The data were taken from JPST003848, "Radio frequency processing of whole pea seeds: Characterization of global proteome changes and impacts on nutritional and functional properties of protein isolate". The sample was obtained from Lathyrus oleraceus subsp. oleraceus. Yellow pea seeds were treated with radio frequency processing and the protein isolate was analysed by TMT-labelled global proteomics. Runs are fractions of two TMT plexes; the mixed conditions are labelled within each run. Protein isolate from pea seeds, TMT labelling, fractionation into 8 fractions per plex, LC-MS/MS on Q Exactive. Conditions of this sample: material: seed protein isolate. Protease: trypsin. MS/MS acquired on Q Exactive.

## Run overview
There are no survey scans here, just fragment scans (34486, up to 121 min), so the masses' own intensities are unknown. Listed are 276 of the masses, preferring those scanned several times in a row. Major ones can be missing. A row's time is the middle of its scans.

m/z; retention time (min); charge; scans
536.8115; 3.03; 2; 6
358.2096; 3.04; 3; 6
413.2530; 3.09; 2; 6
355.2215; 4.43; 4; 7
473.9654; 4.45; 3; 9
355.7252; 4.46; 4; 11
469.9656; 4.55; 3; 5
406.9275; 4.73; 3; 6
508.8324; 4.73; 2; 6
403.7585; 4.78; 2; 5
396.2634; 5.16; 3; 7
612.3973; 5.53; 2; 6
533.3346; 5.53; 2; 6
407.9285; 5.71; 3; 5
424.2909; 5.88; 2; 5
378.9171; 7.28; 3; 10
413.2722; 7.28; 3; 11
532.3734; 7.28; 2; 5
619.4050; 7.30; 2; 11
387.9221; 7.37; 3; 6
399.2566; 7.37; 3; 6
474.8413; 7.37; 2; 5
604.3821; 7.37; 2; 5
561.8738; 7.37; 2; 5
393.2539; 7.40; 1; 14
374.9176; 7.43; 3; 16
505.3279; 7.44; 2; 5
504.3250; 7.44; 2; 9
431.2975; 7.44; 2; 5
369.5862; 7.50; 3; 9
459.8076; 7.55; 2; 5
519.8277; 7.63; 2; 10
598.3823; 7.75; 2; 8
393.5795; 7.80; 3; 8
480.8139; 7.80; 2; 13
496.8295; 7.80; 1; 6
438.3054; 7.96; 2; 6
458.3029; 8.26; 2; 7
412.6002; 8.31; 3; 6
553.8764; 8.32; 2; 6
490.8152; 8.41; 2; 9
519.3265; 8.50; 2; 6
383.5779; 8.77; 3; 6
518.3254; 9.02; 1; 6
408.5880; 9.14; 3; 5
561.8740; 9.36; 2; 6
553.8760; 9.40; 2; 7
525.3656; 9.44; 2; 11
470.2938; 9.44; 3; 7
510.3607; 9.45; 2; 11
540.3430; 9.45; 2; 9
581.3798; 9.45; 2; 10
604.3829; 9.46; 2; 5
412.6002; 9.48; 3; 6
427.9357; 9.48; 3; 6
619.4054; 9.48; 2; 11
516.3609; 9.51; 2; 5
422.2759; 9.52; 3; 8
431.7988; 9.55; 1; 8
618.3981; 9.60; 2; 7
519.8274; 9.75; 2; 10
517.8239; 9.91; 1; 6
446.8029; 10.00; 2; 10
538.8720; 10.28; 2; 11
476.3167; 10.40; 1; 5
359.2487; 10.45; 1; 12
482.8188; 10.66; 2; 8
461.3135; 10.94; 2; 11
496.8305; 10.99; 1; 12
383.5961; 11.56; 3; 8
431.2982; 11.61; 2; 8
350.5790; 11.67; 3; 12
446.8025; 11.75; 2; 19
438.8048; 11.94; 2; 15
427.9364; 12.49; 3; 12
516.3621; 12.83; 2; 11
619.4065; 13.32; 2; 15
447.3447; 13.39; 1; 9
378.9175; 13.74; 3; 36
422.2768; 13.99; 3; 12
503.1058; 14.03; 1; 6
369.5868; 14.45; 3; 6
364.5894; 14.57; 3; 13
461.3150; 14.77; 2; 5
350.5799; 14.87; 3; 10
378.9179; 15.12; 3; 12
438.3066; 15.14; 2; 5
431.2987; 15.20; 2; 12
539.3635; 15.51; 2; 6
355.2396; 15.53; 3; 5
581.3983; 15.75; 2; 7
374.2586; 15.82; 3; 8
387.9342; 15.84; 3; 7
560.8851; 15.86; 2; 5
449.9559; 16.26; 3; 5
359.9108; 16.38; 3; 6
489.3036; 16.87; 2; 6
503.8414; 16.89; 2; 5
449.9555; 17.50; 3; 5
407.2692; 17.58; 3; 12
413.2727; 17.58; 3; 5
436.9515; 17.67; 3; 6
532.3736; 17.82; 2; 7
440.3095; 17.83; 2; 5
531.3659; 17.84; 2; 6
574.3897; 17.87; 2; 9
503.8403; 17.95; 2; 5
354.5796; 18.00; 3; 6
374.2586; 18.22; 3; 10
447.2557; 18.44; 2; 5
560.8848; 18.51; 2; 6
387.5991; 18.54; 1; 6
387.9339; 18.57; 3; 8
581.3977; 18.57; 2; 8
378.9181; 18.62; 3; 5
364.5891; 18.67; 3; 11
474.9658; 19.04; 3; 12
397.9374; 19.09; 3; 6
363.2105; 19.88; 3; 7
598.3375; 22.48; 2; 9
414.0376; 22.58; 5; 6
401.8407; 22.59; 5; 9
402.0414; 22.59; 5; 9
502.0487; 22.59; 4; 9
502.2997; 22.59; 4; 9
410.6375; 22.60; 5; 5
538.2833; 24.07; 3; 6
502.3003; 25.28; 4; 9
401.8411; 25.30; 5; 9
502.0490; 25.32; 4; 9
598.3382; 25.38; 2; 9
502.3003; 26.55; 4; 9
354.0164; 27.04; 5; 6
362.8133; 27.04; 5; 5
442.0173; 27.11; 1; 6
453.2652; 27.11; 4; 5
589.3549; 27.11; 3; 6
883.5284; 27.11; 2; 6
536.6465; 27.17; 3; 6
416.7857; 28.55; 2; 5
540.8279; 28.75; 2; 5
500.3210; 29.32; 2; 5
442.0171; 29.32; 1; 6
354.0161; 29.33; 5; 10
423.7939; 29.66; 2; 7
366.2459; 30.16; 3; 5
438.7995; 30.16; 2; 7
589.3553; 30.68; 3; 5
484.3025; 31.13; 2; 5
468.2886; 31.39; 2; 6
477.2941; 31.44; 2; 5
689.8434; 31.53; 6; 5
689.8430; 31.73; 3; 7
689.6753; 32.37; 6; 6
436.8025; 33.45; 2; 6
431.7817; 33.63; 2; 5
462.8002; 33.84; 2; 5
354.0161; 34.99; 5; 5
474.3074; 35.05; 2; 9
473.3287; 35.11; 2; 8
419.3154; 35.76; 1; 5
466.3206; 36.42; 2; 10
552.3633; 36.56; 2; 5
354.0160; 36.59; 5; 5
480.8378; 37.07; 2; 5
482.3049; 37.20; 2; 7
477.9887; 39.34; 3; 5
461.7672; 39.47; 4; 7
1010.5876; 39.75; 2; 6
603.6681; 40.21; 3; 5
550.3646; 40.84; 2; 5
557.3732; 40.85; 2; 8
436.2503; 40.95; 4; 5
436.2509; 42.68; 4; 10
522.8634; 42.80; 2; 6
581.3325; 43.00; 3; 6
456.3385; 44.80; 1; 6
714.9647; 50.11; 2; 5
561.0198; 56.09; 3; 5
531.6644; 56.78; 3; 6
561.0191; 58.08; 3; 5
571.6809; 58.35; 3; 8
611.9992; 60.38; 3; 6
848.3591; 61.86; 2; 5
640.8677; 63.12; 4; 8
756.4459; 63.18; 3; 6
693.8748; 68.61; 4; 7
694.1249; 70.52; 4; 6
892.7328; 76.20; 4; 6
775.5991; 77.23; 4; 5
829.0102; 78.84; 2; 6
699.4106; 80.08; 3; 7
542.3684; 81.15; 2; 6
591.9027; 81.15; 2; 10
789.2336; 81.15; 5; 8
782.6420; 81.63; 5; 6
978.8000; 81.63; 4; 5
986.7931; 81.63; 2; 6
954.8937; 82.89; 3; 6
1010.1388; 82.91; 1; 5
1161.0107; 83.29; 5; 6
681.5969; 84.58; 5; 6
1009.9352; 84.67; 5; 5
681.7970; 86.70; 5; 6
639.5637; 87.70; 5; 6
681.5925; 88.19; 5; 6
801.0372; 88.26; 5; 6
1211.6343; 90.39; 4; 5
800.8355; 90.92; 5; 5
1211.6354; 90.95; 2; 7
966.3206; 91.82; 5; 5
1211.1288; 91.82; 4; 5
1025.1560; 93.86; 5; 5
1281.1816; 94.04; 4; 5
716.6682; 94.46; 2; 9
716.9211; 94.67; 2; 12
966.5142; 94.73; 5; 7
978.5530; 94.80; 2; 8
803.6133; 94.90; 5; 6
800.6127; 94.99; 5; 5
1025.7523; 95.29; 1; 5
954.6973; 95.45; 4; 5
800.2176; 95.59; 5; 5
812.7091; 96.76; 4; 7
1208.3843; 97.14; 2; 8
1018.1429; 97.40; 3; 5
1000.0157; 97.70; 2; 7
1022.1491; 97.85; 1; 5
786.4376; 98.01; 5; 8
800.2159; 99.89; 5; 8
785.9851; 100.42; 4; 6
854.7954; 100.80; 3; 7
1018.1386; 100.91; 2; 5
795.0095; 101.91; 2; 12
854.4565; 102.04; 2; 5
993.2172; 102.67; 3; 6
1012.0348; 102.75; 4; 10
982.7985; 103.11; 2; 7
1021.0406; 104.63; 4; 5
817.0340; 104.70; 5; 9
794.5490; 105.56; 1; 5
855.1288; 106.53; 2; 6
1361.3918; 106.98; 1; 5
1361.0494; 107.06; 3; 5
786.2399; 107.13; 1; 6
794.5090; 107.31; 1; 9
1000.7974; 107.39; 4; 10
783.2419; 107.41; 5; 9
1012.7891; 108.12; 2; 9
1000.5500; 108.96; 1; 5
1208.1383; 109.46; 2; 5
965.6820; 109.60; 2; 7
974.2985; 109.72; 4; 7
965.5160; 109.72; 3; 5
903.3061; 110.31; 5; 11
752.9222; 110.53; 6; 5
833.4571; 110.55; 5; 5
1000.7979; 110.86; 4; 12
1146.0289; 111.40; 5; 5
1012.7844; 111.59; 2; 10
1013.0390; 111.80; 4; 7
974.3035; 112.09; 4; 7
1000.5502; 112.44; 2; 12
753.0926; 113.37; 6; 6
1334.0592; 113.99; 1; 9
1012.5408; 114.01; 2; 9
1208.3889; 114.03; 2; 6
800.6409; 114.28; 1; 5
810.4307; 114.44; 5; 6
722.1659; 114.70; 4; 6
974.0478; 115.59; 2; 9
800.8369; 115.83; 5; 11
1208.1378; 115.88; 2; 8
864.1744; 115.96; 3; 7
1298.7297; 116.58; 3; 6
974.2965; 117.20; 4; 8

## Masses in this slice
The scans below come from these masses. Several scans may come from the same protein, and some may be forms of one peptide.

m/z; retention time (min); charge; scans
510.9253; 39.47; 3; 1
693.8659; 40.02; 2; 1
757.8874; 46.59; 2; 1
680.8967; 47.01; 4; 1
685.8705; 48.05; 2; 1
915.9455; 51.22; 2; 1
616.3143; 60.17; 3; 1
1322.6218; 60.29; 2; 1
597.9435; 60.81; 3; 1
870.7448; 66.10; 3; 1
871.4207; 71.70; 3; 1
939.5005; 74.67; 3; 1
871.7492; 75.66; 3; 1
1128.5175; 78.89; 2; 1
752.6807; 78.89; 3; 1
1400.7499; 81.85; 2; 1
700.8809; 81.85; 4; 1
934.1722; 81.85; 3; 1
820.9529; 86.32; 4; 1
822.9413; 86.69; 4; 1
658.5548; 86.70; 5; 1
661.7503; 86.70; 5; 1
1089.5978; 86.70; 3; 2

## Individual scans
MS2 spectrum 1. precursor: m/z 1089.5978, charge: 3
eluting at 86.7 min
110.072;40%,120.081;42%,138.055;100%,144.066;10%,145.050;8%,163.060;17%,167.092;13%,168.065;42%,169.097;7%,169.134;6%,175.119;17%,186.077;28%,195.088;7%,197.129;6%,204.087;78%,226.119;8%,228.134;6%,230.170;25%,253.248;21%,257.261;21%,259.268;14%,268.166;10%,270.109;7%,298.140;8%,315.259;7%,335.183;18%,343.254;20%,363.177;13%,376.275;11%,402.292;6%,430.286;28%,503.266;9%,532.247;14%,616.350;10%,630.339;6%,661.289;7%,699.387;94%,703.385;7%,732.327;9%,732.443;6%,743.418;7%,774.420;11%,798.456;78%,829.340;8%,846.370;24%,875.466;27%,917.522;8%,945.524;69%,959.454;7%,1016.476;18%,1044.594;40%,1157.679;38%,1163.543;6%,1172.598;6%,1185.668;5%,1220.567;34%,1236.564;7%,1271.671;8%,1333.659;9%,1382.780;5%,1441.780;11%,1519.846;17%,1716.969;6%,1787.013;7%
Peptide: [+229.1629]-DSAISATPAEVLGHVFGLSPQEVNELK[+229.1629]
Certainty: highly likely
Annotation:
110.072 → imm(H)
120.081 → imm(F)
230.170 → cleaved tag
376.275 → y1
503.266 → b3
616.350 → b4
703.385 → b5
732.443 → y4
774.420 → b6
875.466 → b7
1172.598 → b10
1185.668 → y8
1271.671 → b11
1441.780 → b13

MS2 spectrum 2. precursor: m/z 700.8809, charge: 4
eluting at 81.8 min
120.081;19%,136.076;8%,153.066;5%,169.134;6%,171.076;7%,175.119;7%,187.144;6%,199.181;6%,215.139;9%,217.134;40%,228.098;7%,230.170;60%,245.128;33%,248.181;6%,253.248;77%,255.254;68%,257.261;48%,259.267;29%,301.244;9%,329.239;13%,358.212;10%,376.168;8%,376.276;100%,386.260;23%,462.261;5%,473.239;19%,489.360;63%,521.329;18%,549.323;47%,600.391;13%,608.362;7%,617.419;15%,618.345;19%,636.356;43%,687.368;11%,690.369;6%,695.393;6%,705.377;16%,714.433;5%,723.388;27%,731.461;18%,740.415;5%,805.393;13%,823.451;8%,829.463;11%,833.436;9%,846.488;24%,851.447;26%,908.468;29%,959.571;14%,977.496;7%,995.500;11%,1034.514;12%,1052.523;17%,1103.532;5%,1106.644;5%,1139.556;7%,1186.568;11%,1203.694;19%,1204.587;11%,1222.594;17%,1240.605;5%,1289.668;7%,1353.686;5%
Peptide: [+229.1629]-VGYSSQGSGSTLIMPFLDNQLK[+229.1629]
Certainty: almost certain
Annotation:
120.081 → imm(F)
136.076 → imm(Y)
187.144 → internal TL-CO
215.139 → internal TL
217.134 → internal PF-CO
230.170 → cleaved tag
245.128 → internal PF
301.244 → a1
329.239 → b1
358.212 → internal PFL
376.168 → internal MPF
376.276 → y1
386.260 → b2
473.239 → internal PFLD
489.360 → y2
521.329 → a3
549.323 → b3
600.391 → y3-NH3
608.362 → a4
617.419 → y3
618.345 → b4-H2O
636.356 → b4
695.393 → a5
705.377 → b5-H2O
714.433 → y4-NH3
723.388 → b5
731.461 → y4
823.451 → a6
829.463 → y5-NH3
833.436 → b6-H2O
846.488 → y5
851.447 → b6
908.468 → b7
959.571 → y6
977.496 → b8-H2O
995.500 → b8
1034.514 → b9-H2O
1052.523 → b9
1106.644 → y7
1139.556 → b10
1203.694 → y8
1222.594 → b11-H2O
1240.605 → b11
1353.686 → b12

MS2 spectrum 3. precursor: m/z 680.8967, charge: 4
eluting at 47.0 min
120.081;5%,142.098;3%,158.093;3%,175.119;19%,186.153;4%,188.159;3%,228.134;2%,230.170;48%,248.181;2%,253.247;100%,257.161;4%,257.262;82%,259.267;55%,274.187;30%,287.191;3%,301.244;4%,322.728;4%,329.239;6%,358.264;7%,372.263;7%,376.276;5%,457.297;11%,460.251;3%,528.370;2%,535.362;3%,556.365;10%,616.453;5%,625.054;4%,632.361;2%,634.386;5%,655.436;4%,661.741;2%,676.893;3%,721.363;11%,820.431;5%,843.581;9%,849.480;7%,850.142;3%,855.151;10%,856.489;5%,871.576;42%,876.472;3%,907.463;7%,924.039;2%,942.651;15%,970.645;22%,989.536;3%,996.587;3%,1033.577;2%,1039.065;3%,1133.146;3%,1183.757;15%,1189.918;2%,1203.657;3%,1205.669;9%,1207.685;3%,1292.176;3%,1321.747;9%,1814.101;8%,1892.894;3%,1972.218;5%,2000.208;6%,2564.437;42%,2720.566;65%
Peptide: [+229.1629]-GK[+229.1629]VQVVNSEGK[+229.1629]SVFNGEVR
Certainty: almost certain
Annotation:
120.081 → imm(F)
158.093 → y1-NH3
175.119 → y1
230.170 → cleaved tag
257.161 → y2-NH3
274.187 → y2
287.191 → b1
322.728 → b2++
372.263 → b3++
460.251 → y4
535.362 → b6++
616.453 → a2
634.386 → b12+++
721.363 → y6
820.431 → y7
843.581 → a4
871.576 → b4
907.463 → y8
942.651 → a5
970.645 → b5
989.536 → y16++
1039.065 → y17++
1183.757 → b7
1321.747 → y10
1814.101 → b11
1972.218 → a13
2000.208 → b13
2720.566 → p

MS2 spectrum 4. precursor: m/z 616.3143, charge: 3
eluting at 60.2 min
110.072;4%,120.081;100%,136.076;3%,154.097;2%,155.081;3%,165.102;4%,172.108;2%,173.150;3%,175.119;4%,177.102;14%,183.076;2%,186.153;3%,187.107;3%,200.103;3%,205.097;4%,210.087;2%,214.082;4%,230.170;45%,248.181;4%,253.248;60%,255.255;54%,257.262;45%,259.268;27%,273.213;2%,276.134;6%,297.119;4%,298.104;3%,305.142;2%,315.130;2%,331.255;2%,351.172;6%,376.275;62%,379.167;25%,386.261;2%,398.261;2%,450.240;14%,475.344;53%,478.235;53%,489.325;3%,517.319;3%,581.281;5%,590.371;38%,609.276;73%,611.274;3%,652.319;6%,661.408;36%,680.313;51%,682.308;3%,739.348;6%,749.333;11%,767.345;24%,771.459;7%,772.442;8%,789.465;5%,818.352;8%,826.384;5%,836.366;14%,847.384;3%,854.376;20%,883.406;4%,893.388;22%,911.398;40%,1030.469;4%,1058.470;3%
Peptide: [+229.1629]-C[+45.9877]VMASSGFQADVK[+229.1629]
Certainty: highly likely
Annotation:
120.081 → imm(F)
172.108 → internal QA-CO
177.102 → internal GF-CO
200.103 → internal QA
205.097 → internal GF
230.170 → cleaved tag
276.134 → internal FQ
315.130 → internal QAD
351.172 → a1
376.275 → y1
379.167 → b1
450.240 → a2
475.344 → y2
478.235 → b2
581.281 → a3
590.371 → y3
609.276 → b3
652.319 → a4
661.408 → y4
680.313 → b4
739.348 → a5
749.333 → b5-H2O
767.345 → b5
771.459 → y5-H2O
772.442 → y5-NH3
789.465 → y5
826.384 → a6
836.366 → b6-H2O
854.376 → b6
883.406 → a7
893.388 → b7-H2O
911.398 → b7
1030.469 → a8
1058.470 → b8

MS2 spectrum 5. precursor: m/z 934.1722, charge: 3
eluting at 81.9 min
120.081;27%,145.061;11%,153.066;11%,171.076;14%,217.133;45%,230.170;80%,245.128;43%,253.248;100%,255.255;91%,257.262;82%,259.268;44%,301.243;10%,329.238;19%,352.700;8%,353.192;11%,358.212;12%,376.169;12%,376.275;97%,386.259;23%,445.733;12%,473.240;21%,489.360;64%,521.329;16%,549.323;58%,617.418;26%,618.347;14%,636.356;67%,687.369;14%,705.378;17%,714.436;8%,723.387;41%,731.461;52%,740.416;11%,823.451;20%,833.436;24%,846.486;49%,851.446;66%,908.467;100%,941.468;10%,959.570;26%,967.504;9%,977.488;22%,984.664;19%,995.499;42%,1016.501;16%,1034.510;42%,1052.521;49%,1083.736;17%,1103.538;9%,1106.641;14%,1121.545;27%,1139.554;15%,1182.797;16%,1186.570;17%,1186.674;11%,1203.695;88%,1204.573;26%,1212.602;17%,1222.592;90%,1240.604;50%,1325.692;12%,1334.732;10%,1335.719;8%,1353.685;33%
Same neutral mass as scan 2, in a different charge state and at about the same time. Shared peaks include scan 2's y1, y2, y3, y4, y5, y6, y7 and y8.
Peptide: [+229.1629]-VGYSSQGSGSTLIMPFLDNQLK[+229.1629]
Certainty: almost certain
Annotation:
120.081 → imm(F)
145.061 → internal GS
217.133 → internal PF-CO
230.170 → cleaved tag
245.128 → internal PF
301.243 → a1
329.238 → b1
358.212 → internal PFL
376.169 → internal MPF
376.275 → y1
386.259 → b2
473.240 → internal PFLD
489.360 → y2
521.329 → a3
549.323 → b3
617.418 → y3
618.347 → b4-H2O
636.356 → b4
705.378 → b5-H2O
714.436 → y4-NH3
723.387 → b5
731.461 → y4
823.451 → a6
833.436 → b6-H2O
846.486 → y5
851.446 → b6
908.467 → b7
959.570 → y6
967.504 → a8
977.488 → b8-H2O
995.499 → b8
1034.510 → b9-H2O
1052.521 → b9
1106.641 → y7
1121.545 → b10-H2O
1139.554 → b10
1186.674 → y8-NH3
1203.695 → y8
1212.602 → a11
1222.592 → b11-H2O
1240.604 → b11
1325.692 → a12
1334.732 → y9
1353.685 → b12

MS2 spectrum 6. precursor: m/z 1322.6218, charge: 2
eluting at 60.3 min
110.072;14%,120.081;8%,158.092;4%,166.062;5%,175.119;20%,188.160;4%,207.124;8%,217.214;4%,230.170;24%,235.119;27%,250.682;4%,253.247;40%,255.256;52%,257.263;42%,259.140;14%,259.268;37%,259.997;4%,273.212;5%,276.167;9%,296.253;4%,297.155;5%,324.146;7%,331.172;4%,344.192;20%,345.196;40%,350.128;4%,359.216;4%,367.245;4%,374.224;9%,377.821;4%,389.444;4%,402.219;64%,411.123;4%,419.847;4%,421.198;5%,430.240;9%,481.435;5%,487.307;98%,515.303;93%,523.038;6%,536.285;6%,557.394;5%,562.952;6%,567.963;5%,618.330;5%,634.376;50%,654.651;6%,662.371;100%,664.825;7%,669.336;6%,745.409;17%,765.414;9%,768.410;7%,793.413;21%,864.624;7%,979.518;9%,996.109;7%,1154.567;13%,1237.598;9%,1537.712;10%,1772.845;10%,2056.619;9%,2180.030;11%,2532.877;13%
Peptide: [+229.1629]-DGIFM[+15.9949]PHWNM[+15.9949]NANSVMYVTR
Certainty: more likely than not
Close rivals: [+229.1629]-DGIFMPHW[+15.9949]NM[+15.9949]NANSVMYVTR (less likely)
Annotation under the best match:
110.072 → imm(H)
120.081 → imm(F)
158.092 → y1-NH3
175.119 → y1
207.124 → internal PH-CO
230.170 → cleaved tag
235.119 → internal PH
259.140 → y2-NH3
276.167 → y2
324.146 → internal HW
345.196 → b1
374.224 → a2
402.219 → b2
421.198 → internal PHW
487.307 → a3
515.303 → b3
634.376 → a4
662.371 → b4
669.336 → y5
745.409 → b5-CH4SO
768.410 → y6
979.518 → b7-CH4SO
1154.567 → y10
1237.598 → y11-CH4SO
1537.712 → y13-CH4SO

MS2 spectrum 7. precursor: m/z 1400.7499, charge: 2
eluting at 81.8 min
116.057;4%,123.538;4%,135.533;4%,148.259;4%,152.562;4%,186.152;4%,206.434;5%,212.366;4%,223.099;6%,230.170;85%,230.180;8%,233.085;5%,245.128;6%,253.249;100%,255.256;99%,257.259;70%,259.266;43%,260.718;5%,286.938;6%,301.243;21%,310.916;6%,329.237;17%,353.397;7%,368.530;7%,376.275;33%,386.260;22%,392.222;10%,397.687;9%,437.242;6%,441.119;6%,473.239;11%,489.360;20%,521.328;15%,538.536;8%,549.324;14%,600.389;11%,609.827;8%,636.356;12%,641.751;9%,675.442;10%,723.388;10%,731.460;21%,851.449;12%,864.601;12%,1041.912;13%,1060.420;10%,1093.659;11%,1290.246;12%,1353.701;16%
The same neutral mass as scan 2, at another charge and at about the same time. Shared peaks include that scan's b2, b3, b4, b5, b6, y1, y2 and y4.
Peptide: [+229.1629]-VGYSSQGSGSTLIMPFLDNQLK[+229.1629]
Certainty: highly likely
Annotation:
230.170 → cleaved tag
301.243 → a1
329.237 → b1
376.275 → y1
386.260 → b2
473.239 → internal PFLD
489.360 → y2
521.328 → a3
549.324 → b3
600.389 → y3-NH3
636.356 → b4
723.388 → b5
731.460 → y4
851.449 → b6

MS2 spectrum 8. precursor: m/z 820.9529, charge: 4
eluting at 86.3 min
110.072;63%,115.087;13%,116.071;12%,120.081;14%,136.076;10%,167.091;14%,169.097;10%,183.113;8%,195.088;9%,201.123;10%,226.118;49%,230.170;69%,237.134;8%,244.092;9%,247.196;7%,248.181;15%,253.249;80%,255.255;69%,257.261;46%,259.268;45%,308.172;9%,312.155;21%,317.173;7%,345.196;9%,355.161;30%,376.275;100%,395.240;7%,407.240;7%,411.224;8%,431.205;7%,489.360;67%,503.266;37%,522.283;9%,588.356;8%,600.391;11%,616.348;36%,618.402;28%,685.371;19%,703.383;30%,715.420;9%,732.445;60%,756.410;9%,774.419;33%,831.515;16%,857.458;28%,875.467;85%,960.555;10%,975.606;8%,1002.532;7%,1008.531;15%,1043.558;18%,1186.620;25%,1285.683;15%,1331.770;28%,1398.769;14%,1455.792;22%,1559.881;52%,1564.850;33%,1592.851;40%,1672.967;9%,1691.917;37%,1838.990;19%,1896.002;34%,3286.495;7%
Against scan 1, this peptide measures about 14.01 Da heavier. Recurring here: scan 1's b3, b4, b5, b6, b7, y1 and y4. Moved by the same mass: scan 1's b10 to 1186.620, b11 to 1285.683, b13 to 1455.792.
Peptide: [+229.1629]-DSAISATPAE[+14.0157]VLGHVFGLSPQEVNELK[+229.1629]
Certainty: highly likely
Annotation:
110.072 → imm(H)
120.081 → imm(F)
167.091 → internal GH-CO
169.097 → internal PA
183.113 → internal IS-H2O
195.088 → internal GH
201.123 → internal IS
226.118 → internal PQ
230.170 → cleaved tag
237.134 → internal HV
244.092 → internal NE
308.172 → internal LGH
312.155 → internal PAE[+14.0157]
345.196 → b1
355.161 → internal PQE
376.275 → y1
407.240 → internal VLGH
411.224 → internal PAE[+14.0157]V
489.360 → y2
503.266 → b3
588.356 → a4
600.391 → y3-H2O
616.348 → b4
618.402 → y3
685.371 → b5-H2O
703.383 → b5
715.420 → y4-NH3
732.445 → y4
756.410 → b6-H2O
774.419 → b6
831.515 → y5
857.458 → b7-H2O
875.467 → b7
960.555 → y6
1043.558 → b9
1186.620 → b10
1285.683 → b11
1398.769 → b12
1455.792 → b13
1564.850 → a14
1592.851 → b14
1691.917 → b15
1838.990 → b16
1896.002 → b17

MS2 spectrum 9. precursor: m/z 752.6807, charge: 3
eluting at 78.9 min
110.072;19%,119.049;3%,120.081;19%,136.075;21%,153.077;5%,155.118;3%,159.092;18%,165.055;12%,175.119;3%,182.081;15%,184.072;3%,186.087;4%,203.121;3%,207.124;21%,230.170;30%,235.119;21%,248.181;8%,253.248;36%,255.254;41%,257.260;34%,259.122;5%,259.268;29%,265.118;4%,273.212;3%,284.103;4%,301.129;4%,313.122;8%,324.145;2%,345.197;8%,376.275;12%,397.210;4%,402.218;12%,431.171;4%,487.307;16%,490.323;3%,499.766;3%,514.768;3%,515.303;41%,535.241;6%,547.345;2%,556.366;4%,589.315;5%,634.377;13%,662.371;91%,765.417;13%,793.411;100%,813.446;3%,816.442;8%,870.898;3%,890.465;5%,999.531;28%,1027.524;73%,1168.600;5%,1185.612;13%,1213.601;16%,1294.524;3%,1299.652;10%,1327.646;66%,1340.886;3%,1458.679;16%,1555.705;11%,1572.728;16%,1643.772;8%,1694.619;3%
Peptide: [+229.1629]-DGIFMPHWNMNANSVMY
Certainty: almost certain
Annotation:
110.072 → imm(H)
120.081 → imm(F)
136.075 → imm(Y)
159.092 → imm(W)
182.081 → y1
186.087 → internal NA
207.124 → internal PH-CO
230.170 → cleaved tag
235.119 → internal PH
301.129 → internal WN
313.122 → y2
324.145 → internal HW
345.197 → b1
402.218 → b2
431.171 → internal NMNA
487.307 → a3
515.303 → b3
535.241 → internal PHWN
634.377 → a4
662.371 → b4
765.417 → a5
793.411 → b5
870.898 → b13-NH3++
890.465 → b6
999.531 → a7
1027.524 → b7
1185.612 → a8
1213.601 → b8
1299.652 → a9
1327.646 → b9
1458.679 → b10
1555.705 → b11-NH3
1572.728 → b11
1643.772 → b12

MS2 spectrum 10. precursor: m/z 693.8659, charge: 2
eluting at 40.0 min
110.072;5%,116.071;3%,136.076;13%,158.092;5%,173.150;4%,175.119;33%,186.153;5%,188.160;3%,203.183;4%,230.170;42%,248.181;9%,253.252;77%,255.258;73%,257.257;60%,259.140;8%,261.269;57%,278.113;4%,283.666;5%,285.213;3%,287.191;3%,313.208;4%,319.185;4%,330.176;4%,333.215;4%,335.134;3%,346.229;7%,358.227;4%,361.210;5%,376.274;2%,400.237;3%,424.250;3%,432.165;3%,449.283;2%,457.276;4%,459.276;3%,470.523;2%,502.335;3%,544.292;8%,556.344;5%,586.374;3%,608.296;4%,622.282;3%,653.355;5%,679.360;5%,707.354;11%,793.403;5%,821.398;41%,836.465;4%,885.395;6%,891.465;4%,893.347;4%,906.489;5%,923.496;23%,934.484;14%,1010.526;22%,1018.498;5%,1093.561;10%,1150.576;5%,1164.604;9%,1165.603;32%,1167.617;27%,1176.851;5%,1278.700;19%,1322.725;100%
Peptide: [+229.1629]-M[+15.9949]SSGYNILTR
Certainty: almost certain
Annotation:
136.076 → imm(Y)
158.092 → y1-NH3
175.119 → y1
230.170 → cleaved tag
259.140 → y2-NH3
400.237 → b2-CH4SO
502.335 → y4
544.292 → b4-CH4SO
608.296 → b4
707.354 → b5-CH4SO
821.398 → b6-CH4SO
836.465 → y7
885.395 → b6
923.496 → y8
934.484 → b7-CH4SO
1010.526 → y9
1093.561 → b8-H2O

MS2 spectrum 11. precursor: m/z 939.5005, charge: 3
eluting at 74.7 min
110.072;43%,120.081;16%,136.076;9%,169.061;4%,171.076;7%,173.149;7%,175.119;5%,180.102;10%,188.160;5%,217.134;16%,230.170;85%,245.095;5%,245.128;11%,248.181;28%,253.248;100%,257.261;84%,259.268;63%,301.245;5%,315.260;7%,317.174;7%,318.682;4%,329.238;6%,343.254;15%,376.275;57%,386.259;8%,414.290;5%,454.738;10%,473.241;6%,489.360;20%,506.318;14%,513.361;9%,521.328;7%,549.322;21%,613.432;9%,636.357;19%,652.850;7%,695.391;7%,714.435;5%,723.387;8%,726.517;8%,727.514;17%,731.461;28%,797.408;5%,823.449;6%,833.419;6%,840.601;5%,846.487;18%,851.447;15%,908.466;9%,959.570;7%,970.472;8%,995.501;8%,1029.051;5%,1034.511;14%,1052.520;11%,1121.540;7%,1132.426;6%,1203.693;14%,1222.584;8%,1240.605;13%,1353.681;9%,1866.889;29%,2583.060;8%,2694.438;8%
Against scan 5, the neutral mass is about 15.98 Da heavier. Recurring here: that scan's b11, b12, y1, y2, y4, y5, y6 and y8.
Peptide: [+229.1629]-VGYSSQGSGSTLIM[+15.9949]PFLDNQLK[+229.1629]
Certainty: almost certain
Annotation:
120.081 → imm(F)
136.076 → imm(Y)
230.170 → cleaved tag
301.245 → a1
329.238 → b1
376.275 → y1
386.259 → b2
473.241 → internal PFLD
489.360 → y2
521.328 → a3
549.322 → b3
636.357 → b4
695.391 → a5
714.435 → y4-NH3
723.387 → b5
731.461 → y4
823.449 → a6
846.487 → y5
851.447 → b6
908.466 → b7
959.570 → y6
995.501 → b8
1034.511 → b9-H2O
1052.520 → b9
1121.540 → b10-H2O
1203.693 → y8
1222.584 → b11-H2O
1240.605 → b11
1353.681 → b12

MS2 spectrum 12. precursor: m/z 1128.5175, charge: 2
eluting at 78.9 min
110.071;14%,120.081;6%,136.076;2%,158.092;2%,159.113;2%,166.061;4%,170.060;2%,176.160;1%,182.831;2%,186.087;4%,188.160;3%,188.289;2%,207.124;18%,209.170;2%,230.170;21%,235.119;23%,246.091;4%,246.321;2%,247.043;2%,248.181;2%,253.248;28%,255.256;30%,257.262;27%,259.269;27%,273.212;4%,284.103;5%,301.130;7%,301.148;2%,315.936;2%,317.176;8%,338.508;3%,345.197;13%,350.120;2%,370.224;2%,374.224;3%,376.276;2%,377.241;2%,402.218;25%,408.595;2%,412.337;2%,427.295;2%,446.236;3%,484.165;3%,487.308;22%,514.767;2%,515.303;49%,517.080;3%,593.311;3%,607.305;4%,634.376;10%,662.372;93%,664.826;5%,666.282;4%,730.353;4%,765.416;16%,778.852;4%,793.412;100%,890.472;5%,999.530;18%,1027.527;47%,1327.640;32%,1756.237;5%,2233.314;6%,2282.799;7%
The same neutral mass as scan 9, at another charge and at about the same time. Recurring here: scan 9's b1, b2, b3, b4, b5, b6, b7 and b9.
Peptide: [+229.1629]-DGIFMPHWNMNANSVMY
Certainty: almost certain
Annotation:
110.071 → imm(H)
120.081 → imm(F)
136.076 → imm(Y)
158.092 → internal NA-CO
186.087 → internal NA
207.124 → internal PH-CO
230.170 → cleaved tag
235.119 → internal PH
246.091 → internal NM
301.130 → internal WN
301.148 → internal NSV
345.197 → b1
374.224 → a2
402.218 → b2
487.308 → a3
515.303 → b3
607.305 → b8++
634.376 → a4
662.372 → b4
666.282 → internal PHWNM
765.416 → a5
793.412 → b5
890.472 → b6
999.530 → a7
1027.527 → b7
1327.640 → b9

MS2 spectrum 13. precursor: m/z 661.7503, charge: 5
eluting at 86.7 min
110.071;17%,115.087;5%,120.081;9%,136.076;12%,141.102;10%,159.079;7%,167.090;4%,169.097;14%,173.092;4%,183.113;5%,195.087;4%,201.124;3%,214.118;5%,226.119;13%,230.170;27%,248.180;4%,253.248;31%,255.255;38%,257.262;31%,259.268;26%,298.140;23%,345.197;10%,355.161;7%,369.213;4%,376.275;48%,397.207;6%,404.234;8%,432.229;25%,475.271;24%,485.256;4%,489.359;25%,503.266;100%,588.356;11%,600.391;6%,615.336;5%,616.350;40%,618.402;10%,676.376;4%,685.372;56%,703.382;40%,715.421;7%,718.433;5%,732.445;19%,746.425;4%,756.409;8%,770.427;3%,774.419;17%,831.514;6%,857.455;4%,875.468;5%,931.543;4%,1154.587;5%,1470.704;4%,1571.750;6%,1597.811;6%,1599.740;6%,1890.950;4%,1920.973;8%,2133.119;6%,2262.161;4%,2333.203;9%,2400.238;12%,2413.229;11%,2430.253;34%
Relative to scan 1, this peptide measures about 37.94 Da heavier. Recurring here: scan 1's b3, b4, b5, b6, b7, y1 and y4.
Peptide: [+229.1629]-DSAISATPAEVLGHVFGLSPQEVNELK[+229.1629] and a calcium ion in place of two protons (+37.947 Da), position not fixed by the fragments
Certainty: highly likely
Annotation:
110.071 → imm(H)
120.081 → imm(F)
141.102 → internal PA-CO
169.097 → internal PA
173.092 → internal AT
183.113 → internal IS-H2O
195.087 → internal GH
201.124 → internal IS
214.118 → internal VN
226.119 → internal PQ
230.170 → cleaved tag
298.140 → internal PAE
345.197 → b1
376.275 → y1
397.207 → internal PAEV
404.234 → a2
432.229 → b2
475.271 → a3
485.256 → b3-H2O
489.359 → y2
503.266 → b3
588.356 → a4
600.391 → y3-H2O
616.350 → b4
618.402 → y3
685.372 → b5-H2O
703.382 → b5
715.421 → y4-NH3
732.445 → y4
746.425 → a6
756.409 → b6-H2O
774.419 → b6
831.514 → y5
857.455 → b7-H2O
875.468 → b7
1154.587 → b10-H2O
1920.973 → y15
2133.119 → y17
2262.161 → y18
2333.203 → y19
2413.229 → y20-NH3
2430.253 → y20

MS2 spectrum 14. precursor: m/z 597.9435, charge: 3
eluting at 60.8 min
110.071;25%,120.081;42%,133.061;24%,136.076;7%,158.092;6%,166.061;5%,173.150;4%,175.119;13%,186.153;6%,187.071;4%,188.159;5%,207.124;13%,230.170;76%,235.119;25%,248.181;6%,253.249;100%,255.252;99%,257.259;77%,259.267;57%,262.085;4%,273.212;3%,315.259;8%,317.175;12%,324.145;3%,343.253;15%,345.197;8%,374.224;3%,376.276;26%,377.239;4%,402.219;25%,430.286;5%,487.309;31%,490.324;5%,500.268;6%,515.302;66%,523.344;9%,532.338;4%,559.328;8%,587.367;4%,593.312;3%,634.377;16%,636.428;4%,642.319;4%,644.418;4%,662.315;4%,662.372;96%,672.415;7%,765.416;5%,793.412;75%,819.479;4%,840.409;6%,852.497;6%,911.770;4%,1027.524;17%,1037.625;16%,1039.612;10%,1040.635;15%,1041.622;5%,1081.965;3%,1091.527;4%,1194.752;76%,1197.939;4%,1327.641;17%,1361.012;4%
Compared with scan 9, this peptide measures about 464.21 Da lighter. Recurring here: that scan's b1, b2, b3, b4, b5, b7 and b9.
Peptide: [+229.1629]-DGIFMPHWNM[+15.9949]NAN
Certainty: almost certain
Annotation:
110.071 → imm(H)
120.081 → imm(F)
133.061 → y1
187.071 → y2-NH3
230.170 → cleaved tag
345.197 → b1
374.224 → a2
402.219 → b2
487.309 → a3
515.302 → b3
634.377 → a4
662.372 → b4
765.416 → a5
793.412 → b5
1027.524 → b7
1327.641 → b9

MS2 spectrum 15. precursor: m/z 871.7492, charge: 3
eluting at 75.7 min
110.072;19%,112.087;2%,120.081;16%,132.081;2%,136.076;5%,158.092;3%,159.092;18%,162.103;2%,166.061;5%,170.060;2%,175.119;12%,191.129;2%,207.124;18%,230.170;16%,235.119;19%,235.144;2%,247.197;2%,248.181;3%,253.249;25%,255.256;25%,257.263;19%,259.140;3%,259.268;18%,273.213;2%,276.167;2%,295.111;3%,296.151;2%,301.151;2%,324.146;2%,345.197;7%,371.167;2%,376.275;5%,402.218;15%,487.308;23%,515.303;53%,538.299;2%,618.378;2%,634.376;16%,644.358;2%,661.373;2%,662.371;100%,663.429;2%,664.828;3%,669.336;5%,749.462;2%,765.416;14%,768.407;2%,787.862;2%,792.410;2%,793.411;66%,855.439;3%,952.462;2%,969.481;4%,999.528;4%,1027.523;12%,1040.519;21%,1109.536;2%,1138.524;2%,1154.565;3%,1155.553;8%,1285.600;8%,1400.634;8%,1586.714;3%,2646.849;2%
Against scan 12, the neutral mass is about 357.21 Da heavier. The peaks in common include that scan's b1, b2, b3, b4, b5 and b7.
Peptide: [+229.1629]-DGIFMPHWN[+0.9840]MNANSVMYVTR
Certainty: highly likely
Close rivals: [+229.1629]-DGIFMPHWNMN[+0.9840]ANSVMYVTR (less likely)
Annotation under the best match:
110.072 → imm(H)
112.087 → imm(R-NH3)
120.081 → imm(F)
136.076 → imm(Y)
158.092 → y1-NH3
159.092 → imm(W)
175.119 → y1
207.124 → internal PH-CO
230.170 → cleaved tag
235.119 → internal PH
259.140 → y2-NH3
276.167 → y2
295.111 → internal MY
296.151 → internal HW-CO
301.151 → internal NSV
324.146 → internal HW
345.197 → b1
402.218 → b2
487.308 → a3
515.303 → b3
538.299 → y4
634.376 → a4
644.358 → b4-H2O
662.371 → b4
669.336 → y5
765.416 → a5
768.407 → y6
793.411 → b5
855.439 → y7
952.462 → y8-NH3
969.481 → y8
999.528 → a7
1027.523 → b7
1040.519 → y9
1154.565 → y10
1285.600 → y11
1400.634 → y12
1586.714 → y13

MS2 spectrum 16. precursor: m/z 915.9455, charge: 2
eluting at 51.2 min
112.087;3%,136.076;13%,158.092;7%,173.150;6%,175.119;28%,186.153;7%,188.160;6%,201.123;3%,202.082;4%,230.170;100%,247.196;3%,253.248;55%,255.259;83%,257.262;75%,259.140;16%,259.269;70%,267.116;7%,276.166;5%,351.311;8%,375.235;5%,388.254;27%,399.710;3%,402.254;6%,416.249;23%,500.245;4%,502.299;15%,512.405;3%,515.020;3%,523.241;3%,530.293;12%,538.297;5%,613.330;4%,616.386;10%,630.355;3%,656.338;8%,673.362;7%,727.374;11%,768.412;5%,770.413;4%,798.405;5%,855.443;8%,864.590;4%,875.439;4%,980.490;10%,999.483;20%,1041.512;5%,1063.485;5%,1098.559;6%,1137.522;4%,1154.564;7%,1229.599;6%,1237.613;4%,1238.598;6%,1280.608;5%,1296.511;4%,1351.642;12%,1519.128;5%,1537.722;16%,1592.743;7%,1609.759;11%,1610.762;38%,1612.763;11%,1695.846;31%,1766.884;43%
Compared with scan 15, this peptide measures about 782.35 Da lighter. The peaks in common include scan 15's y1, y2, y4, y6, y7 and y10.
Peptide: [+229.1629]-WNM[+15.9949]NANSVMYVTR
Certainty: almost certain
Annotation:
112.087 → imm(R-NH3)
136.076 → imm(Y)
158.092 → y1-NH3
175.119 → y1
230.170 → cleaved tag
259.140 → y2-NH3
276.166 → y2
375.235 → y3
388.254 → a1
416.249 → b1
502.299 → a2
530.293 → b2
538.297 → y4
613.330 → b3-CH4SO
727.374 → b4-CH4SO
768.412 → y6
798.405 → b5-CH4SO
855.443 → y7
999.483 → b7-CH4SO
1063.485 → b7
1098.559 → b8-CH4SO
1154.564 → y10
1229.599 → b9-CH4SO
1351.642 → y12-CH4SO
1537.722 → b11-H2O

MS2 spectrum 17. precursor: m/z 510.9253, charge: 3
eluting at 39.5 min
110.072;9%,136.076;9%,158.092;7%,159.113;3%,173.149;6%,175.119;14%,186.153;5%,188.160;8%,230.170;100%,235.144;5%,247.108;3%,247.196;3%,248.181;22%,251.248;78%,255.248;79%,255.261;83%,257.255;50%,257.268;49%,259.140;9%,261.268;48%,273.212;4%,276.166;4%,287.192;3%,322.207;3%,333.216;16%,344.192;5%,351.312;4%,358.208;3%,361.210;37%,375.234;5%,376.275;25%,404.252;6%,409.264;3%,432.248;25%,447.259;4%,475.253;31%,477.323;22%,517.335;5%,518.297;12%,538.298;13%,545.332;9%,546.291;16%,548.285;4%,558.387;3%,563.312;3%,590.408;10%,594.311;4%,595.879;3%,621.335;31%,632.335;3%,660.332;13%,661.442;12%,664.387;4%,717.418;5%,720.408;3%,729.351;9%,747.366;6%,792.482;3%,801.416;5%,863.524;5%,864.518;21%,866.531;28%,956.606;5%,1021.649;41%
Against scan 16, this peptide measures about 300.12 Da lighter. The peaks in common include scan 16's y1, y2, y3 and y4.
Peptide: [+229.1629]-MNANSVM[+15.9949]YVTR
Certainty: almost certain
Annotation:
136.076 → imm(Y)
158.092 → y1-NH3
175.119 → y1
230.170 → cleaved tag
259.140 → y2-NH3
276.166 → y2
333.216 → a1
358.208 → y3-NH3
361.210 → b1
375.234 → y3
447.259 → a2
475.253 → b2
518.297 → a3
538.298 → y4
546.291 → b3
621.335 → y5-CH4SO
632.335 → a4
660.332 → b4
720.408 → y6-CH4SO
729.351 → b5-H2O
747.366 → b5

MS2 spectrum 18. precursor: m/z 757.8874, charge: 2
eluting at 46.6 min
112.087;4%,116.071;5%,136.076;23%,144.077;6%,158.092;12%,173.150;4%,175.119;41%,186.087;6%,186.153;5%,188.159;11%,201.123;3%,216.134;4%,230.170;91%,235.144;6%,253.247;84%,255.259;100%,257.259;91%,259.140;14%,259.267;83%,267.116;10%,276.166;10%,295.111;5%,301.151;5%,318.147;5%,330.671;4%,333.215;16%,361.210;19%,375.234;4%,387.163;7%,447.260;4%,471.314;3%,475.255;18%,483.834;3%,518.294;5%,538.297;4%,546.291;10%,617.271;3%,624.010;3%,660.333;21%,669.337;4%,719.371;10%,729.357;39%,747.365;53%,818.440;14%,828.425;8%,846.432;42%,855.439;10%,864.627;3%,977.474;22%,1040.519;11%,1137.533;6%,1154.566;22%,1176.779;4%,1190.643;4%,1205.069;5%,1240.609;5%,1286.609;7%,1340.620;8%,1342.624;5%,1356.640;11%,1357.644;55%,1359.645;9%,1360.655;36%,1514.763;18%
Against scan 17, this peptide measures about 15.99 Da lighter. The peaks in common include scan 17's b2, b3, b4, b5, y1, y2, y3 and y4.
Peptide: [+229.1629]-MNANSVMYVTR
Certainty: almost certain
Annotation:
112.087 → imm(R-NH3)
136.076 → imm(Y)
158.092 → y1-NH3
175.119 → y1
230.170 → cleaved tag
259.140 → y2-NH3
276.166 → y2
301.151 → internal NSV
318.147 → internal SVM
333.215 → a1
361.210 → b1
375.234 → y3
387.163 → internal NANS
447.260 → a2
475.255 → b2
518.294 → a3
538.297 → y4
546.291 → b3
660.333 → b4
669.337 → y5
719.371 → a5
729.357 → b5-H2O
747.365 → b5
818.440 → a6
828.425 → b6-H2O
846.432 → b6
855.439 → y7
977.474 → b7
1040.519 → y9
1137.533 → y10-NH3
1154.566 → y10
1514.763 → p

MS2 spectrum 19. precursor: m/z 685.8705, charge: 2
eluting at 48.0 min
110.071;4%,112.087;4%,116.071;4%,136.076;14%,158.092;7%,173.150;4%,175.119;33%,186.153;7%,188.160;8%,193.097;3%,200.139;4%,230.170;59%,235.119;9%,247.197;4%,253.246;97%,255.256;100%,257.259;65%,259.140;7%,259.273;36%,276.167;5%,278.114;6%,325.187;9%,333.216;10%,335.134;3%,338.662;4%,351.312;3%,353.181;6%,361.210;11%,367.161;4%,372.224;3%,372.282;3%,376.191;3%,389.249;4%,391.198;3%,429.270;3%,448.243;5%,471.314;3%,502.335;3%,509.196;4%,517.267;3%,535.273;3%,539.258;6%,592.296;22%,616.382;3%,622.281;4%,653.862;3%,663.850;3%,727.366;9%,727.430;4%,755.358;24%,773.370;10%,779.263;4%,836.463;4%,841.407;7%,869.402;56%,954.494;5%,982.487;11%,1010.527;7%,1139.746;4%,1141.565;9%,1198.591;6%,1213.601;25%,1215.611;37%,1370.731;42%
Compared with scan 10, the neutral mass is about 15.99 Da lighter. The peaks in common include that scan's y1, y4, y7 and y9. Shifted by that mass: that scan's b4 to 592.296, b6 to 869.402.
Peptide: [+229.1629]-MSSGYNILTR
Certainty: almost certain
Annotation:
112.087 → imm(R-NH3)
136.076 → imm(Y)
158.092 → y1-NH3
175.119 → y1
230.170 → cleaved tag
259.140 → y2-NH3
276.167 → y2
333.216 → a1
335.134 → internal GYN
361.210 → b1
372.224 → y3-NH3
389.249 → y3
391.198 → internal YNI
448.243 → b2
502.335 → y4
517.267 → b3-H2O
535.273 → b3
592.296 → b4
616.382 → y5
727.366 → a5
755.358 → b5
836.463 → y7
841.407 → a6
869.402 → b6
954.494 → a7
982.487 → b7
1010.527 → y9
1370.731 → p

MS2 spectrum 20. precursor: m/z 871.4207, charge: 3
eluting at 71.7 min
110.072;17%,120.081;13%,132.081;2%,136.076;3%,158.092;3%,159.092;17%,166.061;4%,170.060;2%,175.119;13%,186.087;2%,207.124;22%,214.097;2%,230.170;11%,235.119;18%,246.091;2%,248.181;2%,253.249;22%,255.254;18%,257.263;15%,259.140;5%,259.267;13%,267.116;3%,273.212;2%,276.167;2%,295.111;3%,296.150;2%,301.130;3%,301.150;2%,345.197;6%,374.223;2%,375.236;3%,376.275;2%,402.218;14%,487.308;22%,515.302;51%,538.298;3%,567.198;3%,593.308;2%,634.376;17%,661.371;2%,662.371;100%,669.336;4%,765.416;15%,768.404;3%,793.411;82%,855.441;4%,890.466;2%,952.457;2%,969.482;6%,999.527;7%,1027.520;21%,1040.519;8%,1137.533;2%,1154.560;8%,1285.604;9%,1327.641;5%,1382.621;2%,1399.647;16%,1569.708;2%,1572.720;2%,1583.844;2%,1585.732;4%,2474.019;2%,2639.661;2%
Compared with scan 15, the neutral mass is about 0.99 Da lighter. The peaks in common include that scan's y4, y5, y6, y7, y8, y9, y10 and y11. Moved by the same mass: scan 15's y12 to 1399.647, y13 to 1585.732.
Peptide: [+229.1629]-DGIFMPHWNMNANSVMYVTR
Certainty: almost certain
Annotation:
110.072 → imm(H)
120.081 → imm(F)
136.076 → imm(Y)
158.092 → y1-NH3
159.092 → imm(W)
175.119 → y1
186.087 → internal NA
207.124 → internal PH-CO
230.170 → cleaved tag
235.119 → internal PH
246.091 → internal NM
259.140 → y2-NH3
267.116 → internal MY-CO
276.167 → y2
295.111 → internal MY
301.130 → internal WN
301.150 → internal NSV
345.197 → b1
374.223 → a2
375.236 → y3
402.218 → b2
487.308 → a3
515.302 → b3
538.298 → y4
634.376 → a4
662.371 → b4
669.336 → y5
765.416 → a5
768.404 → y6
793.411 → b5
855.441 → y7
890.466 → b6
952.457 → y8-NH3
969.482 → y8
999.527 → a7
1027.520 → b7
1040.519 → y9
1137.533 → y10-NH3
1154.560 → y10
1285.604 → y11
1327.641 → b9
1382.621 → y12-NH3
1399.647 → y12
1572.720 → b11
1585.732 → y13

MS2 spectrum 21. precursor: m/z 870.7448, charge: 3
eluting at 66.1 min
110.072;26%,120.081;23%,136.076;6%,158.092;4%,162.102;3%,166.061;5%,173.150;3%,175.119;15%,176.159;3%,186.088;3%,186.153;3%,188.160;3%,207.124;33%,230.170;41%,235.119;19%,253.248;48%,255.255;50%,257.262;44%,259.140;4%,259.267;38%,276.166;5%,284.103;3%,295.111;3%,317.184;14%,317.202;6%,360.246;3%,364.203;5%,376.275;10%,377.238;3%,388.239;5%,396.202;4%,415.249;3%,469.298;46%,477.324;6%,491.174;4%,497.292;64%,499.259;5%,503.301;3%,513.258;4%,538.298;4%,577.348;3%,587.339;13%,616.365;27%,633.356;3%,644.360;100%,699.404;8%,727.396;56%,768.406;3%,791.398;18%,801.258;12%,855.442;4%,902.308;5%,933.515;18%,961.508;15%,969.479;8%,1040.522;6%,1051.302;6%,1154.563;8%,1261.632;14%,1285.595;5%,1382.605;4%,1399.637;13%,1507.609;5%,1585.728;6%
Compared with scan 20, this peptide measures about 2.03 Da lighter. The peaks in common include that scan's y6, y7, y8, y9, y10, y11, y12 and y13. Moved by the same mass: that scan's b5 to 791.398.
Peptide: [+229.1629]-D[-18.0106]GIFM[+15.9949]PHWNMNANSVMYVTR
Certainty: highly likely
Annotation:
110.072 → imm(H)
120.081 → imm(F)
136.076 → imm(Y)
158.092 → y1-NH3
175.119 → y1
186.088 → internal NA
207.124 → internal PH-CO
230.170 → cleaved tag
235.119 → internal PH
259.140 → y2-NH3
276.166 → y2
295.111 → internal FM[+15.9949]
469.298 → a3
497.292 → b3
513.258 → b7++
538.298 → y4
616.365 → a4
644.360 → b4
727.396 → b5-CH4SO
768.406 → y6
791.398 → b5
855.442 → y7
961.508 → b7-CH4SO
969.479 → y8
1040.522 → y9
1154.563 → y10
1261.632 → b9-CH4SO
1285.595 → y11
1399.637 → y12
1585.728 → y13

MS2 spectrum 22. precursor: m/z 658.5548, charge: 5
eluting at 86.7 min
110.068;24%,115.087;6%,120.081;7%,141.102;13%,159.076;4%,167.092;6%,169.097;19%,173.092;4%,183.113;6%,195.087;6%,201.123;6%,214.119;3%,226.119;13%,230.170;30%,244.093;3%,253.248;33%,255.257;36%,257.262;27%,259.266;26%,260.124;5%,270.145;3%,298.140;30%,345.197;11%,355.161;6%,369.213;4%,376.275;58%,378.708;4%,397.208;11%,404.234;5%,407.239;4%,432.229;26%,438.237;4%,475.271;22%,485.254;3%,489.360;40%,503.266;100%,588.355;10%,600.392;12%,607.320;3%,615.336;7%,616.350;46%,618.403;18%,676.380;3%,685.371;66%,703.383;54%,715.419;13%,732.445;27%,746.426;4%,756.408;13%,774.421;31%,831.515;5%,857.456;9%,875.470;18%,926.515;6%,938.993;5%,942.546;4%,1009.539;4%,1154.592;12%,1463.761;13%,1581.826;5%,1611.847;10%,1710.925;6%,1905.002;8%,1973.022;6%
Against scan 1, this peptide measures about 21.97 Da heavier. Shared peaks include that scan's b3, b4, b5, b6, b7, y1 and y4.
Peptide: [+229.1629]-DSAISATPAEVLGHVFGLSPQEVNELK[+229.1629] plus a sodium ion in place of a proton (+21.982 Da), site not determined
Certainty: highly likely
Annotation:
120.081 → imm(F)
141.102 → internal PA-CO
159.076 → internal SA
167.092 → internal GH-CO
169.097 → internal PA
173.092 → internal AT
183.113 → internal IS-H2O
195.087 → internal GH
201.123 → internal IS
214.119 → internal VN
226.119 → internal PQ
230.170 → cleaved tag
244.093 → internal NE
260.124 → internal SAT
270.145 → internal ATP
298.140 → internal PAE
345.197 → b1
376.275 → y1
397.208 → internal PAEV
404.234 → a2
407.239 → internal VLGH
432.229 → b2
475.271 → a3
485.254 → b3-H2O
489.360 → y2
503.266 → b3
588.355 → a4
600.392 → y3-H2O
616.350 → b4
618.403 → y3
685.371 → b5-H2O
703.383 → b5
715.419 → y4-NH3
732.445 → y4
746.426 → a6
756.408 → b6-H2O
774.421 → b6
831.515 → y5
857.456 → b7-H2O
875.470 → b7
1009.539 → y16++
1154.592 → b10-H2O
1611.847 → y12
1710.925 → y13
1905.002 → y15

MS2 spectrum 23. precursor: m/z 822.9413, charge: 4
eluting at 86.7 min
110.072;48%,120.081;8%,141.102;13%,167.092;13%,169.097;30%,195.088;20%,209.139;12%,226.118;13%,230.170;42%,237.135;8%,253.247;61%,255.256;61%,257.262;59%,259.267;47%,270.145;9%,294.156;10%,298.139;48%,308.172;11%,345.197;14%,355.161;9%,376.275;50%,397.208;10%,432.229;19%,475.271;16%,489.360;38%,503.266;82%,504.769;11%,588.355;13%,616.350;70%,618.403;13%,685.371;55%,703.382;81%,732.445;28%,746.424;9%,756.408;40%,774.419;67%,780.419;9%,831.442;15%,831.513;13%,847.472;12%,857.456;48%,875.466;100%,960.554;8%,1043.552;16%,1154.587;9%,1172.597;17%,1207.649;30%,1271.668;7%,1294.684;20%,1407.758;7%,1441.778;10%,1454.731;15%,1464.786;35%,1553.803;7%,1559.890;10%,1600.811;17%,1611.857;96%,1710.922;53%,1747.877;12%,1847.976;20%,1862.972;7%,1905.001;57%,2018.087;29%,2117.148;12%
The same neutral mass as scan 22, at another charge and at about the same time. Shared peaks include that scan's y1, y2, y3, y4, y5, y12, y13 and y15.
Peptide: [+229.1629]-DSAISATPAEVLGHVFGLSPQEVNELK[+229.1629] with a sodium ion in place of a proton (+21.982 Da) (unlocalised)
Certainty: highly likely
Annotation:
110.072 → imm(H)
120.081 → imm(F)
141.102 → internal PA-CO
167.092 → internal GH-CO
169.097 → internal PA
195.088 → internal GH
209.139 → internal HV-CO
226.118 → internal PQ
230.170 → cleaved tag
237.135 → internal HV
270.145 → internal ATP
294.156 → internal GHV
298.139 → internal PAE
308.172 → internal LGH
345.197 → b1
376.275 → y1
397.208 → internal PAEV
432.229 → b2
475.271 → a3
489.360 → y2
503.266 → b3
588.355 → a4
616.350 → b4
618.403 → y3
685.371 → b5-H2O
703.382 → b5
732.445 → y4
746.424 → a6
756.408 → b6-H2O
774.419 → b6
831.513 → y5
847.472 → a7
857.456 → b7-H2O
875.466 → b7
1043.552 → b9
1154.587 → b10-H2O
1172.597 → b10
1207.649 → y8
1271.668 → b11
1294.684 → y9
1407.758 → y10
1441.778 → b13
1464.786 → y11
1611.857 → y12
1710.922 → y13
1847.976 → y14
1905.001 → y15
2018.087 → y16
2117.148 → y17

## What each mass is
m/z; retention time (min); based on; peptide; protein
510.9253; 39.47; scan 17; [+229.1629]-MNANSVM[+15.9949]YVTR; Cupin type-1 domain-containing protein (A0A9D4XTC5)
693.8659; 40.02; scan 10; [+229.1629]-M[+15.9949]SSGYNILTR; Proteasome subunit beta (A0A9D4X3D1)
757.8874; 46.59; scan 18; [+229.1629]-MNANSVMYVTR; Cupin type-1 domain-containing protein (A0A9D4XTC5)
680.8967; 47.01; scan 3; [+229.1629]-GK[+229.1629]VQVVNSEGK[+229.1629]SVFNGEVR; Cupin type-1 domain-containing protein (A0A9D4XTC5)
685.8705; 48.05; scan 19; [+229.1629]-MSSGYNILTR; Proteasome subunit beta (A0A9D4X3D1)
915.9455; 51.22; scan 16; [+229.1629]-WNM[+15.9949]NANSVMYVTR; Cupin type-1 domain-containing protein (A0A9D4XTC5)
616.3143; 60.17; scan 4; [+229.1629]-C[+45.9877]VMASSGFQADVK[+229.1629]; Proteasome subunit beta (A0A9D4X3D1)
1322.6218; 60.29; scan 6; [+229.1629]-DGIFM[+15.9949]PHWNM[+15.9949]NANSVMYVTR (uncertain); Cupin type-1 domain-containing protein (A0A9D4XTC5), if the peptide is right
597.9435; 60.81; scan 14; [+229.1629]-DGIFMPHWNM[+15.9949]NAN; Cupin type-1 domain-containing protein (A0A9D4XTC5)
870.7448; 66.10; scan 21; [+229.1629]-D[-18.0106]GIFM[+15.9949]PHWNMNANSVMYVTR; Cupin type-1 domain-containing protein (A0A9D4XTC5)
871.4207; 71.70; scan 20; [+229.1629]-DGIFMPHWNMNANSVMYVTR; Cupin type-1 domain-containing protein (A0A9D4XTC5)
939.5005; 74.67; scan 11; [+229.1629]-VGYSSQGSGSTLIM[+15.9949]PFLDNQLK[+229.1629]; Proteasome subunit beta (A0A9D4X3D1)
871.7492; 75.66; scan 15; [+229.1629]-DGIFMPHWN[+0.9840]MNANSVMYVTR (site uncertain); Cupin type-1 domain-containing protein (A0A9D4XTC5)
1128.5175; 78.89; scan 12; [+229.1629]-DGIFMPHWNMNANSVMY; Cupin type-1 domain-containing protein (A0A9D4XTC5)
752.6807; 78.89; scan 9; [+229.1629]-DGIFMPHWNMNANSVMY; Cupin type-1 domain-containing protein (A0A9D4XTC5)
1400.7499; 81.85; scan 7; [+229.1629]-VGYSSQGSGSTLIMPFLDNQLK[+229.1629]; Proteasome subunit beta (A0A9D4X3D1)
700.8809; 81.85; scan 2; [+229.1629]-VGYSSQGSGSTLIMPFLDNQLK[+229.1629]; Proteasome subunit beta (A0A9D4X3D1)
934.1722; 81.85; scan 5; [+229.1629]-VGYSSQGSGSTLIMPFLDNQLK[+229.1629]; Proteasome subunit beta (A0A9D4X3D1)
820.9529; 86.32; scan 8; [+229.1629]-DSAISATPAE[+14.0157]VLGHVFGLSPQEVNELK[+229.1629]; Cupin type-1 domain-containing protein (A0A9D4XTC5)
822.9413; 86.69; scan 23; [+229.1629]-DSAISATPAEVLGHVFGLSPQEVNELK[+229.1629] with a sodium ion in place of a proton (+21.982 Da); the site is not settled; Cupin type-1 domain-containing protein (A0A9D4XTC5)
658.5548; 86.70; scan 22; [+229.1629]-DSAISATPAEVLGHVFGLSPQEVNELK[+229.1629] with a sodium ion in place of a proton (+21.982 Da) (unlocalised); Cupin type-1 domain-containing protein (A0A9D4XTC5)
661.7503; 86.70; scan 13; [+229.1629]-DSAISATPAEVLGHVFGLSPQEVNELK[+229.1629] plus a calcium ion in place of two protons (+37.947 Da), site not determined; Cupin type-1 domain-containing protein (A0A9D4XTC5)
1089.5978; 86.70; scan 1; [+229.1629]-DSAISATPAEVLGHVFGLSPQEVNELK[+229.1629]; Cupin type-1 domain-containing protein (A0A9D4XTC5)

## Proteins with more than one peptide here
- Scans 1, 3, 8, 9, 12, 13, 14, 15, 16, 17, 18, 20, 21, 22 and 23: 7 peptides of Cupin type-1 domain-containing protein (KIW84_032049, A0A9D4XTC5). These scans cover residues 435-454, 457-475 and 517-543 of its 566 residues. Scan 6 may belong here too.
- Scans 2, 4, 5, 7, 10, 11 and 19: 3 peptides of Proteasome subunit beta (KIW84_057504, A0A9D4X3D1). These scans cover residues 35-44, 56-68 and 139-160 of its 223 residues.